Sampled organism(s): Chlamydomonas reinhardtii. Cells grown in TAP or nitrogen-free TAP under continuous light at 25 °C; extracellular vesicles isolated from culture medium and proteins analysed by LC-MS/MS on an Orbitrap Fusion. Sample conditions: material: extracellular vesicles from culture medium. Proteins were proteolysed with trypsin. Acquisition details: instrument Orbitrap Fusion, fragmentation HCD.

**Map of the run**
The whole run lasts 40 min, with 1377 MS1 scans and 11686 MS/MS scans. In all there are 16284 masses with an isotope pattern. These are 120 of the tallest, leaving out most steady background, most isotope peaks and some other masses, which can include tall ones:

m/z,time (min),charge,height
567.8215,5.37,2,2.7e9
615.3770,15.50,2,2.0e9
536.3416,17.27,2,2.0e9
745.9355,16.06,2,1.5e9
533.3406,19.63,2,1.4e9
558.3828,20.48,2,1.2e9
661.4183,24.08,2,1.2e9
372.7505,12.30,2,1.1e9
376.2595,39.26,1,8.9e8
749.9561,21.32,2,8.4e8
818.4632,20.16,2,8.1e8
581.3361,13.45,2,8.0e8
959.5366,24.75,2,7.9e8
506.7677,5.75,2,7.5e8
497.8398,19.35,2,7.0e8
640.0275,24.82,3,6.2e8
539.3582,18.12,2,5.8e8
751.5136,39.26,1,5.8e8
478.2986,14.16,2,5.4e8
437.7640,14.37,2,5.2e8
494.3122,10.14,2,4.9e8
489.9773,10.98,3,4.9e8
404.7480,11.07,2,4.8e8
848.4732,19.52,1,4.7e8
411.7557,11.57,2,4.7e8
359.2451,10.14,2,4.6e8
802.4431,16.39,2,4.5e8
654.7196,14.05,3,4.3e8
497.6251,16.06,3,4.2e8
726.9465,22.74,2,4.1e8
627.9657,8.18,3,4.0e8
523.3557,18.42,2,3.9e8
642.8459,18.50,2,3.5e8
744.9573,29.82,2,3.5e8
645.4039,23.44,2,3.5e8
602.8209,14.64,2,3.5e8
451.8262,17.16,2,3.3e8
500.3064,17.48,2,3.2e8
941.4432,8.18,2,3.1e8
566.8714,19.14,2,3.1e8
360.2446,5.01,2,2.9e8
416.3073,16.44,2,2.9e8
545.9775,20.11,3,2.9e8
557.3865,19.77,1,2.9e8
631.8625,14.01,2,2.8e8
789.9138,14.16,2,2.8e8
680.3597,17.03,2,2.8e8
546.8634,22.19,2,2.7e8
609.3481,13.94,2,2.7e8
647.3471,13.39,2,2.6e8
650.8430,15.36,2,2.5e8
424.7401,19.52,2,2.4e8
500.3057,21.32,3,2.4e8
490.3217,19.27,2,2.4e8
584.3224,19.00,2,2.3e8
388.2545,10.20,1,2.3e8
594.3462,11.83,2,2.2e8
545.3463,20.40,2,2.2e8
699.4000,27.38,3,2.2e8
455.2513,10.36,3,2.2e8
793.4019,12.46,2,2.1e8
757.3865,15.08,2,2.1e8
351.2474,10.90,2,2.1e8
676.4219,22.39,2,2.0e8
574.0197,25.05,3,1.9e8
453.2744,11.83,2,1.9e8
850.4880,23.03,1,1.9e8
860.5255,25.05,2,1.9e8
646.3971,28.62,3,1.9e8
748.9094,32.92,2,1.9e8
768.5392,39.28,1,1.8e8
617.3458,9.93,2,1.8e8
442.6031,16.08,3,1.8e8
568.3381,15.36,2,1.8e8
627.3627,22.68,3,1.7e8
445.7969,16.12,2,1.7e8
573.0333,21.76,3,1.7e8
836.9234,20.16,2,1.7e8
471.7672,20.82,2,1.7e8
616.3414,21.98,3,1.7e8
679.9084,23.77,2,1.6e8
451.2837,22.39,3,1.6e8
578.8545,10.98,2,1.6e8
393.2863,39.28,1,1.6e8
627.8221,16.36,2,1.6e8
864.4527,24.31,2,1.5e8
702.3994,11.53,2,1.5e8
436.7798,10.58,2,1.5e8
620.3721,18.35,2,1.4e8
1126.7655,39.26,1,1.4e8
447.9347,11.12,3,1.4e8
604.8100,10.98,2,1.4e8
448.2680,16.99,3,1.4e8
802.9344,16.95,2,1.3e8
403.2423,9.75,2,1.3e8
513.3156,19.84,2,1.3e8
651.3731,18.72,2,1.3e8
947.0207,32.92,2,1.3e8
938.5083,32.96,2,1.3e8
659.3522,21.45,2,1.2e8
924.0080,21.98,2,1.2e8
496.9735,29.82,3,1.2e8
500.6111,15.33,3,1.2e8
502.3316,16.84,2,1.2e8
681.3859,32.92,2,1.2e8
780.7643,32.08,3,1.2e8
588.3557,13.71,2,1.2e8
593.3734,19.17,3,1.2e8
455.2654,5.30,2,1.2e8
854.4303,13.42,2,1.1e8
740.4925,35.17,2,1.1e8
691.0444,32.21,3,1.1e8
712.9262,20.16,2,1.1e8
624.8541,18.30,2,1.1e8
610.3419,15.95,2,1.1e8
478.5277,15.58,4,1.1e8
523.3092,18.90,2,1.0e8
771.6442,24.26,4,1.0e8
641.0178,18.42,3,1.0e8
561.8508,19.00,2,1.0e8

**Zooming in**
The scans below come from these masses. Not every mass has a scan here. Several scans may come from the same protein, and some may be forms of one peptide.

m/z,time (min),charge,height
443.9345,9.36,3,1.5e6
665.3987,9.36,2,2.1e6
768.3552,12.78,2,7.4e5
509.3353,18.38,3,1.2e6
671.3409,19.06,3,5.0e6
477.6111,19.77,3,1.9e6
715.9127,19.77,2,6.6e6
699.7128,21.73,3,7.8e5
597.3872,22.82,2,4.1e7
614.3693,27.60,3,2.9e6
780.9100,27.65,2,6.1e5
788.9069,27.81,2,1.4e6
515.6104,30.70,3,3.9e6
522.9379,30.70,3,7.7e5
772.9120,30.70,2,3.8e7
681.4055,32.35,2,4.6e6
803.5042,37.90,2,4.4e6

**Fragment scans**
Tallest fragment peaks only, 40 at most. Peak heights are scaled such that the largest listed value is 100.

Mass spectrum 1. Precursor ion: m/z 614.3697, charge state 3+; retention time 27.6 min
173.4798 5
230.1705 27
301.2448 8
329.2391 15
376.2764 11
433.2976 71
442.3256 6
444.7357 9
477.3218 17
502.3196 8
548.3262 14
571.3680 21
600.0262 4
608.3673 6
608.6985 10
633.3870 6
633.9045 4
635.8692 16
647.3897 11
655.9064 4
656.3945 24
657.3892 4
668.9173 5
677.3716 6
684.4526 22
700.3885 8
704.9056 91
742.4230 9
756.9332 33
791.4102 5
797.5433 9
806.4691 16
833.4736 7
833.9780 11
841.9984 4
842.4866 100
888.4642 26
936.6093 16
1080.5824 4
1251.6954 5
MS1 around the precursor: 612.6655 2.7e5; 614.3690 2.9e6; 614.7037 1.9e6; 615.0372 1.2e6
Likeliest peptide: [TMT6plex]-VLELLRPNEN[Deamidated]GK[TMT6plex]
Match confidence: very high
Interpreted peaks: 704.9056 b10++; 433.2976 y2; 756.9332 y11++; 230.1705 intact tag; 888.4642 y6; 684.4526 b4; 571.3680 b3; 477.3218 b6++; 635.8692 y9++; 936.6093 b6-NH3; 329.2391 b1; 548.3262 y3; 376.2764 y1; 647.3897 b9++; 608.6985 precursor-NH3+++; 444.7357 y6++; 797.5433 b5; 301.2448 a1; 700.3885 y10++; 442.3256 b2; 608.3673 precursor-H2O+++; 677.3716 y4; 791.4102 y5

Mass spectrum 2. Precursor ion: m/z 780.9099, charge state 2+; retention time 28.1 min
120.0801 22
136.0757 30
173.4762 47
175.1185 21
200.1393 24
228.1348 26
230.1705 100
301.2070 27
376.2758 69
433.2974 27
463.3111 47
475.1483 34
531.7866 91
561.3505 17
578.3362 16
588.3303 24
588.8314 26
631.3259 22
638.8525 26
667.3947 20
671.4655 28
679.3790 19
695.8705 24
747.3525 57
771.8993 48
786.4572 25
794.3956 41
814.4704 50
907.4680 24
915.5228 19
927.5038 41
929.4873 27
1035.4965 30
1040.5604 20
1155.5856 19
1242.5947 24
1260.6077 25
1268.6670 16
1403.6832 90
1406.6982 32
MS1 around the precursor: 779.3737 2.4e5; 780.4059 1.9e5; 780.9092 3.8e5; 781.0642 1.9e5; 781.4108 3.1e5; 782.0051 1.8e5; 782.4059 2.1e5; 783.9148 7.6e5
Likeliest peptide: [TMT6plex]-AW[Oxidation]EDFSFGK[TMT6plex]
Match confidence: moderate
Interpreted peaks: 230.1705 intact tag; 376.2758 y1; 747.3525 b4; 814.4704 y5; 771.8993 precursor-H2O++; 929.4873 y6; 301.2070 b1; 433.2974 y2; 1260.6077 y8; 1242.5947 y8-H2O; 120.0801 imm(F); 667.3947 y4

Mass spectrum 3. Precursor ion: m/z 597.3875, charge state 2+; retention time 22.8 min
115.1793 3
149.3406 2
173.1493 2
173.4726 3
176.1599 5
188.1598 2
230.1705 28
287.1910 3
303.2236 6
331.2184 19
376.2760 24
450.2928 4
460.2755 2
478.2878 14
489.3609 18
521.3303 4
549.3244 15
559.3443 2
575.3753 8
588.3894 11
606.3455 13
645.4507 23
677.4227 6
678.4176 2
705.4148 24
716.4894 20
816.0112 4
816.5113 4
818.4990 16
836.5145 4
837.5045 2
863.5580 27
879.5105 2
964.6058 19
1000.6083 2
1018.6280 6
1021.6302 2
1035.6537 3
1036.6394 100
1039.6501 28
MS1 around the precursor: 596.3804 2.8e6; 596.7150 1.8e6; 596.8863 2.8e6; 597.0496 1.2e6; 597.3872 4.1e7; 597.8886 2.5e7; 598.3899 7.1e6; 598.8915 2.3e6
Likeliest peptide: [TMT6plex]-TFAGVIK[TMT6plex]
Match confidence: very high
Interpreted peaks: 230.1705 intact tag; 863.5580 y6; 376.2760 y1; 705.4148 b5; 645.4507 y4; 716.4894 y5; 331.2184 b1; 489.3609 y2; 818.4990 b6; 549.3244 b3; 478.2878 b2; 606.3455 b4; 677.4227 a5; 303.2236 a1; 450.2928 a2; 521.3303 a3; 460.2755 b2-H2O

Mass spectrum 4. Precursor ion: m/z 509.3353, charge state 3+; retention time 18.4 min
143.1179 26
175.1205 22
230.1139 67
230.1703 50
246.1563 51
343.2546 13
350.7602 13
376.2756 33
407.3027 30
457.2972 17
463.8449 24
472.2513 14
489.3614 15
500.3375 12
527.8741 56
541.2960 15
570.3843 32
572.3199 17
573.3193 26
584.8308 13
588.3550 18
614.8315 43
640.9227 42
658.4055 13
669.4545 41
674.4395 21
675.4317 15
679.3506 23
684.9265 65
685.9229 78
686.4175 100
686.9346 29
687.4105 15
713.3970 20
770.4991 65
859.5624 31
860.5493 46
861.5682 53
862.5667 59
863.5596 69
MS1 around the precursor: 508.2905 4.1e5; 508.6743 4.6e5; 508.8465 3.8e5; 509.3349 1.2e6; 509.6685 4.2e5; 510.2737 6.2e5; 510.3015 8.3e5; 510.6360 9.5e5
Likeliest peptide: [TMT6plex]-K[TMT6plex]LLIQPEAR
Match confidence: very high
Interpreted peaks: 527.8741 b5++; 246.1563 y2; 230.1703 intact tag; 640.9227 b7++; 407.3027 b3++; 463.8449 b4++; 175.1205 y1; 713.3970 y6; 472.2513 y4; 350.7602 b2++

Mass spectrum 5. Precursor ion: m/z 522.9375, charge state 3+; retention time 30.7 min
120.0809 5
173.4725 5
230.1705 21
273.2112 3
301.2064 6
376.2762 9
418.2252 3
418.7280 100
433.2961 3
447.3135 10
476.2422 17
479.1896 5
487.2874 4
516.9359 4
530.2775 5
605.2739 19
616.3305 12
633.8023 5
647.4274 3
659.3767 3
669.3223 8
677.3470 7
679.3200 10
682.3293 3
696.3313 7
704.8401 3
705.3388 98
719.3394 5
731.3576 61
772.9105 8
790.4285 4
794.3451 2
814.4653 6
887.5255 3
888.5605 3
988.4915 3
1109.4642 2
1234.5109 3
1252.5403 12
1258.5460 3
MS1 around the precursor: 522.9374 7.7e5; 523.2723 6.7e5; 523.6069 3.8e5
Likeliest peptide: [TMT6plex]-AWEDFSFGK[TMT6plex] with a sodium ion in place of a proton (+21.982 Da); the site is not settled
Match confidence: high
Interpreted peaks: 230.1705 intact tag; 476.2422 y6++; 616.3305 b3; 376.2762 y1; 814.4653 y5; 301.2064 b1; 633.8023 y8++; 120.0809 imm(F); 516.9359 precursor-H2O+++; 487.2874 b2; 433.2961 y2; 273.2112 a1

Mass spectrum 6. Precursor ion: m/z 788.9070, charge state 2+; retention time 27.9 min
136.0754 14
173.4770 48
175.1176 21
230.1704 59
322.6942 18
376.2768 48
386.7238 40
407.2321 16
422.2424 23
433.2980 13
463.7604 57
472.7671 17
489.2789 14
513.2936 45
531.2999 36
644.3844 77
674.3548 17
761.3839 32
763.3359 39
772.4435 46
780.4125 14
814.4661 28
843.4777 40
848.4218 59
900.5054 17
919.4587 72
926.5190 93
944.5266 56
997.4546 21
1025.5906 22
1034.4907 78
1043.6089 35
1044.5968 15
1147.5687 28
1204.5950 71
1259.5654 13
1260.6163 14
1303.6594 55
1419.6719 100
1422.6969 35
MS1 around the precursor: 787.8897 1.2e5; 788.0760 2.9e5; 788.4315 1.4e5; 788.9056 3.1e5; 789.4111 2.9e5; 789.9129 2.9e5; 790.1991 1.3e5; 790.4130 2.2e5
Likeliest peptide: [TMT6plex]-AW[Dioxidation]EDFSFGK[TMT6plex]
Match confidence: very low
Interpreted peaks: 230.1704 intact tag; 376.2768 y1; 814.4661 y5; 997.4546 b6; 433.2980 y2

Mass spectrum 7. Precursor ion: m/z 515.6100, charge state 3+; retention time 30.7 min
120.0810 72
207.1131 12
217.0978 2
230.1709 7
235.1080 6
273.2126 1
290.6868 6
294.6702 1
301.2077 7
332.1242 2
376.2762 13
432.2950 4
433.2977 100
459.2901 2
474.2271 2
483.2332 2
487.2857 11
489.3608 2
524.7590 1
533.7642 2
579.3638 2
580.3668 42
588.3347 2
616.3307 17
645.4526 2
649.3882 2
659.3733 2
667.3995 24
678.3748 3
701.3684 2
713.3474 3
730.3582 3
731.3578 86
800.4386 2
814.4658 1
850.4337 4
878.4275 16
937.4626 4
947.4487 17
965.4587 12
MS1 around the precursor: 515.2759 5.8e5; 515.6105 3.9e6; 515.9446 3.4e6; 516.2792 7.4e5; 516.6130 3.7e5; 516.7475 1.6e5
Against scan 5, this peptide measures about 21.98 Da lighter. Shared peaks include that scan's b1, b2, b3, y1, y2 and y5.
Likeliest peptide: [TMT6plex]-AWEDFSFGK[TMT6plex]
Match confidence: very high
Interpreted peaks: 433.2977 y2; 731.3578 b4; 120.0810 imm(F); 580.3668 y3; 667.3995 y4; 947.4487 b6-H2O; 616.3307 b3; 878.4275 b5; 376.2762 y1; 965.4587 b6; 207.1131 internal FS-CO; 487.2857 b2; 301.2077 b1; 230.1709 intact tag; 290.6868 y3++; 235.1080 internal FS; 850.4337 a5; 937.4626 a6; 713.3474 b4-H2O; 588.3347 a3; 459.2901 a2; 217.0978 internal FS-H2O; 649.3882 y4-H2O; 273.2126 a1; 814.4658 y5

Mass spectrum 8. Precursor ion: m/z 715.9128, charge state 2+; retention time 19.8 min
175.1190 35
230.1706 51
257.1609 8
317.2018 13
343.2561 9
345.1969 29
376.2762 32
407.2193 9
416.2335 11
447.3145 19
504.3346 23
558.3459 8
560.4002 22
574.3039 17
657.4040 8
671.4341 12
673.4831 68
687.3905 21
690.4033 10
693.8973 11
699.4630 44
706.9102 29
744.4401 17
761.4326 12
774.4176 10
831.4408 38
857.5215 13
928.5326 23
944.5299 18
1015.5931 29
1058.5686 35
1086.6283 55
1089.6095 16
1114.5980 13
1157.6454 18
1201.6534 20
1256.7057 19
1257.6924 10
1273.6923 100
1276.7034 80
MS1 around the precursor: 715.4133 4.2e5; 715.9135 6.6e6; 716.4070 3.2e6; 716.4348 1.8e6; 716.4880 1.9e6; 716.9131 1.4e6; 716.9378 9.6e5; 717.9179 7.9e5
Likeliest peptide: [TMT6plex]-DAGTISGLNVVR
Match confidence: very high
Interpreted peaks: 1086.6283 y11; 230.1706 intact tag; 831.4408 b7; 175.1190 y1; 1058.5686 b9; 1015.5931 y10; 345.1969 b1; 706.9102 precursor-H2O++; 687.3905 b5; 1256.7057 b11; 1157.6454 b10; 944.5299 b8; 744.4401 y7; 574.3039 b4; 857.5215 y8; 317.2018 a1; 416.2335 b2; 774.4176 b6; 657.4040 y6; 257.1609 y2-NH3

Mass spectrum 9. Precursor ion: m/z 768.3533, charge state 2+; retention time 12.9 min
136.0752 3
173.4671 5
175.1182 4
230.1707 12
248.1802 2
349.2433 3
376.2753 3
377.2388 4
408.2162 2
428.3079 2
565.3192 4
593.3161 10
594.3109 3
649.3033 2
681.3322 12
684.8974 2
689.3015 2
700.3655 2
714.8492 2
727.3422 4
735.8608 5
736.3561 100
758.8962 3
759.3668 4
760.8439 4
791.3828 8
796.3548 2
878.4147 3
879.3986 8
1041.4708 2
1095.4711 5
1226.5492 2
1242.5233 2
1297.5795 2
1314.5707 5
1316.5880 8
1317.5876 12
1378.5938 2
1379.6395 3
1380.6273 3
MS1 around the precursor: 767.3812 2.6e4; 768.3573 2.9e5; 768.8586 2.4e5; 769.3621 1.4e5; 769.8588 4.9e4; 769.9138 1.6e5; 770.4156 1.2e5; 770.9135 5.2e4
Likeliest peptide: [TMT6plex]-FTDM[Oxidation]DSYNAAR
Match confidence: very high
Interpreted peaks: 736.3561 precursor-CH4SO++; 230.1707 intact tag; 681.3322 y6; 593.3161 b3; 879.3986 y8-CH4SO; 791.3828 b5-CH4SO; 1095.4711 y10-CH4SO; 175.1182 y1; 565.3192 a3; 377.2388 b1; 594.3109 y5; 136.0752 imm(Y); 349.2433 a1; 878.4147 b6-CH4SO; 1041.4708 b7-CH4SO; 1226.5492 b9-CH4SO; 796.3548 y7

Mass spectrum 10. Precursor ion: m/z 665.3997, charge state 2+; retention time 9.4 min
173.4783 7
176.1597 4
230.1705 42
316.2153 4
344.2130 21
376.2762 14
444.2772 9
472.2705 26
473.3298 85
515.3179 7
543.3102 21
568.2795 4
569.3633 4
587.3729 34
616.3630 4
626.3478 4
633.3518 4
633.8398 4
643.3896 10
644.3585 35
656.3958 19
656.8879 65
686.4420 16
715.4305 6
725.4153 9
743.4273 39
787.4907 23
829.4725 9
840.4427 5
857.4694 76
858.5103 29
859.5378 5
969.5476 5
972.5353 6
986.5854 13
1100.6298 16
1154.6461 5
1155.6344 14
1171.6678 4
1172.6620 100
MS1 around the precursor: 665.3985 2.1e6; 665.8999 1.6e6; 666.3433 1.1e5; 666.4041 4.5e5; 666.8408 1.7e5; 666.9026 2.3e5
Likeliest peptide: [TMT6plex]-NQATVNPK[TMT6plex]
Match confidence: very high
Interpreted peaks: 473.3298 y2; 857.4694 b6; 656.8879 precursor-NH3++; 230.1705 intact tag; 743.4273 b5; 644.3585 b4; 587.3729 y3; 472.2705 b2; 787.4907 y5; 543.3102 b3; 344.2130 b1; 656.3958 precursor-H2O++; 686.4420 y4; 376.2762 y1; 986.5854 y7; 725.4153 b5-H2O; 444.2772 a2; 829.4725 a6; 515.3179 a3; 715.4305 a5; 840.4427 b6-NH3; 626.3478 b4-H2O; 316.2153 a1; 616.3630 a4; 569.3633 y3-H2O

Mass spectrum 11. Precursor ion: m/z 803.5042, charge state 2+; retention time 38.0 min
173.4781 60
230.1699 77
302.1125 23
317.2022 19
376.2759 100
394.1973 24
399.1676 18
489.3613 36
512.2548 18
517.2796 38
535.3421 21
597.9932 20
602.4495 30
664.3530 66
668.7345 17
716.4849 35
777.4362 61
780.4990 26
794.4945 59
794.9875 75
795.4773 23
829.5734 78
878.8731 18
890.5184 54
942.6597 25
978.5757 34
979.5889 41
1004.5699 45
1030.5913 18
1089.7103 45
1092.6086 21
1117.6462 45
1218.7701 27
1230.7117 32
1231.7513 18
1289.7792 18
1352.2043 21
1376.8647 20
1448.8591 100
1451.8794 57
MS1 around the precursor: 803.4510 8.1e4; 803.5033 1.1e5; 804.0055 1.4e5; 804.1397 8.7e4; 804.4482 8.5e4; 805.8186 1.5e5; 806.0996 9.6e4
Likeliest peptide: [TMT6plex]-SAEFILNLLK[TMT6plex]
Match confidence: very high
Interpreted peaks: 376.2759 y1; 829.5734 y5; 230.1699 intact tag; 794.9875 precursor-NH3++; 664.3530 b4; 777.4362 b5; 794.4945 precursor-H2O++; 890.5184 b6; 1089.7103 y7; 1004.5699 b7; 1117.6462 b8; 517.2796 b3; 489.3613 y2; 716.4849 y4; 1230.7117 b9; 602.4495 y3; 1218.7701 y8; 942.6597 y6; 317.2022 b1; 1289.7792 y9

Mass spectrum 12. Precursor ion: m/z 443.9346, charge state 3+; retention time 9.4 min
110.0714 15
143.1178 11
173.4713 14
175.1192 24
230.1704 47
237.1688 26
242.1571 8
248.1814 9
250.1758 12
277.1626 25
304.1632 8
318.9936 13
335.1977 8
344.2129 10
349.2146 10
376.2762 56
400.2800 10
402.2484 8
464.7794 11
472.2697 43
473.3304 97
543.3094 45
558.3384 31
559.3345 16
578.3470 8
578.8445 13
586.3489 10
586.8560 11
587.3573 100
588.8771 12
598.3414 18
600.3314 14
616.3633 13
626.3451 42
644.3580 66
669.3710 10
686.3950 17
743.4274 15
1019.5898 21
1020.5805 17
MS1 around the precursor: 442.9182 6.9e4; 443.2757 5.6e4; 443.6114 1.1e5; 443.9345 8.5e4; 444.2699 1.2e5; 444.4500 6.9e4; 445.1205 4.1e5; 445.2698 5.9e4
Same neutral mass as scan 10, at another charge and at about the same time. The peaks in common include scan 10's b1, b2, b3, b4, b5, y1 and y2.
Likeliest peptide: [TMT6plex]-NQATVNPK[TMT6plex]
Match confidence: very high
Interpreted peaks: 473.3304 y2; 644.3580 b4; 376.2762 y1; 230.1704 intact tag; 543.3094 b3; 472.2697 b2; 626.3451 b4-H2O; 237.1688 y2++; 743.4274 b5; 616.3633 a4; 344.2129 b1

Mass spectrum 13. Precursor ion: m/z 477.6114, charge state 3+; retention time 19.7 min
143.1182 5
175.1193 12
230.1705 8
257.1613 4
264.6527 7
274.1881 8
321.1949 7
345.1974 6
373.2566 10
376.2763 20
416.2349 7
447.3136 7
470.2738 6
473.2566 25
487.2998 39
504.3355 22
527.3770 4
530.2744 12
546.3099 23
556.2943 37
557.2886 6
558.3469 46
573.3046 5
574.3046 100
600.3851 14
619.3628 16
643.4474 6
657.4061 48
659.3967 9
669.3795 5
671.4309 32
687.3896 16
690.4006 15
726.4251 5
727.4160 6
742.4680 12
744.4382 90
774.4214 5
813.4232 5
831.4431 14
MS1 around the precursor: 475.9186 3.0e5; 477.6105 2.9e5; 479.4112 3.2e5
Same neutral mass as scan 8, in a different charge state and at about the same time. Recurring here: that scan's b2, b4, b5, b6, b7, y1, y6 and y7.
Likeliest peptide: [TMT6plex]-DAGTISGLNVVR
Match confidence: very high
Interpreted peaks: 574.3046 b4; 744.4382 y7; 657.4061 y6; 487.2998 y4; 556.2943 b4-H2O; 473.2566 b3; 546.3099 a4; 687.3896 b5; 831.4431 b7; 600.3851 y5; 175.1193 y1; 373.2566 y3; 659.3967 a5; 230.1705 intact tag; 274.1881 y2; 416.2349 b2; 727.4160 y7-NH3; 470.2738 y4-NH3; 345.1974 b1; 774.4214 b6; 669.3795 b5-H2O; 726.4251 y7-H2O; 257.1613 y2-NH3

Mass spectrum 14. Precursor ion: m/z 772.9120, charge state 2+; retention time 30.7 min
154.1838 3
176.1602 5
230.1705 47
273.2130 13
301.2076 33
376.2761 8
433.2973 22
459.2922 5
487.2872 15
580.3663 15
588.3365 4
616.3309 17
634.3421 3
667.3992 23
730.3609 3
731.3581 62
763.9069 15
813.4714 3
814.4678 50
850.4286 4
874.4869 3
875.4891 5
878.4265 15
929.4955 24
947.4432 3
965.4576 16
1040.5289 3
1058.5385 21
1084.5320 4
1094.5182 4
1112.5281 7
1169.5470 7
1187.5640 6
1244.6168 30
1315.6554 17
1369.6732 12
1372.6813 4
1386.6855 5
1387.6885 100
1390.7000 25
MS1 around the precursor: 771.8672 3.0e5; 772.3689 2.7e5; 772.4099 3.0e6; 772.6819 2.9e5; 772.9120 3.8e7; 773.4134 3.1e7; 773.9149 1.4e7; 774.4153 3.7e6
The same neutral mass as scan 7, in a different charge state and at about the same time. The peaks in common include that scan's b4, b5, b6, y1, y2, y3, y4 and y5.
Likeliest peptide: [TMT6plex]-AWEDFSFGK[TMT6plex]
Match confidence: very high
Interpreted peaks: 731.3581 b4; 814.4678 y5; 230.1705 intact tag; 301.2076 b1; 1244.6168 y8; 929.4955 y6; 667.3992 y4; 433.2973 y2; 1058.5385 y7; 616.3309 b3; 965.4576 b6; 580.3663 y3; 763.9069 precursor-H2O++; 878.4265 b5; 487.2872 b2; 273.2130 a1; 376.2761 y1; 1112.5281 b7; 1169.5470 b8; 459.2922 a2; 588.3365 a3; 850.4286 a5; 1084.5320 a7; 1094.5182 b7-H2O; 1040.5289 y7-H2O; 947.4432 b6-H2O

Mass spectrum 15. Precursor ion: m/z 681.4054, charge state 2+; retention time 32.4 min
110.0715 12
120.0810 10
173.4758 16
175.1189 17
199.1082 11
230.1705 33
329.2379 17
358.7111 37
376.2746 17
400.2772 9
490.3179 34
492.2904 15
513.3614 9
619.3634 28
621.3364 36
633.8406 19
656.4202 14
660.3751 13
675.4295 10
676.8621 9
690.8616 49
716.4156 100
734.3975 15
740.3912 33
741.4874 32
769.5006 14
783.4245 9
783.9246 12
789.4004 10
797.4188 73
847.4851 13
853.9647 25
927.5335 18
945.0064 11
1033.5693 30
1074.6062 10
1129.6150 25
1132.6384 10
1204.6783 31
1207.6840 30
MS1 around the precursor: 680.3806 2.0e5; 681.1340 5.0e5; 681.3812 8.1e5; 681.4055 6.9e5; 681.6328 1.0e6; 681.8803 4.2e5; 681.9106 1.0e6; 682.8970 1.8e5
Likeliest peptide: [TMT6plex]-VALLDEGFLR
Match confidence: very high
Interpreted peaks: 621.3364 y5; 230.1705 intact tag; 1033.5693 y9; 927.5335 b7; 329.2379 b1; 175.1189 y1; 492.2904 y4; 1074.6062 b8; 120.0810 imm(F); 400.2772 b2; 513.3614 b3

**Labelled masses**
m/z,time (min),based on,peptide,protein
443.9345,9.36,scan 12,[TMT6plex]-NQATVNPK[TMT6plex],Uncharacterized protein (A0A2K3E0I1)
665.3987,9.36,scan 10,[TMT6plex]-NQATVNPK[TMT6plex],Uncharacterized protein (A0A2K3E0I1)
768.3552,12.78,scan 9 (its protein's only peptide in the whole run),[TMT6plex]-FTDM[Oxidation]DSYNAAR,aspartate carbamoyltransferase (A0A2K3E0J4) (rests on one peptide)
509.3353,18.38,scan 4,[TMT6plex]-K[TMT6plex]LLIQPEAR,Splicing factor 3B subunit 3 (A0A2K3DHC5)
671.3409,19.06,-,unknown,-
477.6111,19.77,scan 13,[TMT6plex]-DAGTISGLNVVR,Uncharacterized protein (A0A2K3E0I1)
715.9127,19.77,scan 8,[TMT6plex]-DAGTISGLNVVR,Uncharacterized protein (A0A2K3E0I1)
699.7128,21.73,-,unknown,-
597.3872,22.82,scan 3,[TMT6plex]-TFAGVIK[TMT6plex],Pherophorin domain-containing protein (A0A2K3D874)
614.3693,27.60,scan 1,[TMT6plex]-VLELLRPNEN[Deamidated]GK[TMT6plex],Splicing factor 3B subunit 3 (A0A2K3DHC5)
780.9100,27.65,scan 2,[TMT6plex]-AW[Oxidation]EDFSFGK[TMT6plex] (uncertain),"Pherophorin domain-containing protein (A0A2K3D874), if the peptide is right"
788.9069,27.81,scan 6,[TMT6plex]-AW[Dioxidation]EDFSFGK[TMT6plex] (only a guess),"Pherophorin domain-containing protein (A0A2K3D874), if the peptide is right"
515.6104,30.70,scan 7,[TMT6plex]-AWEDFSFGK[TMT6plex],Pherophorin domain-containing protein (A0A2K3D874)
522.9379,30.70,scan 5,"[TMT6plex]-AWEDFSFGK[TMT6plex], carrying a sodium ion in place of a proton (+21.982 Da) at an undetermined site",Pherophorin domain-containing protein (A0A2K3D874)
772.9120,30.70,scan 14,[TMT6plex]-AWEDFSFGK[TMT6plex],Pherophorin domain-containing protein (A0A2K3D874)
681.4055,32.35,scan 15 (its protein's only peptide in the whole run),[TMT6plex]-VALLDEGFLR,Protein kinase domain-containing protein (A0A2K3DXF0) (rests on one peptide)
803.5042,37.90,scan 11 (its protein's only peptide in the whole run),[TMT6plex]-SAEFILNLLK[TMT6plex],Uncharacterized protein (A8HS59) (rests on one peptide)

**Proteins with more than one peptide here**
- Scans 1 and 4: 2 peptides of Splicing factor 3B subunit 3 (CHLRE_08g372800v5, A0A2K3DHC5). These scans cover residues 37-48 and 781-789 of its 1214 residues.
- Scans 3, 5, 7 and 14: 2 peptides of Pherophorin domain-containing protein (CHLRE_11g468800v5, A0A2K3D874). These scans cover residues 123-131 and 278-284 of its 469 residues. Scans 2 and 6 may belong here too.
- Scans 8, 10, 12 and 13: 2 peptides of Uncharacterized protein (CHLRE_02g080600v5, A0A2K3E0I1). These scans cover residues 110-117 and 213-224 of its 686 residues.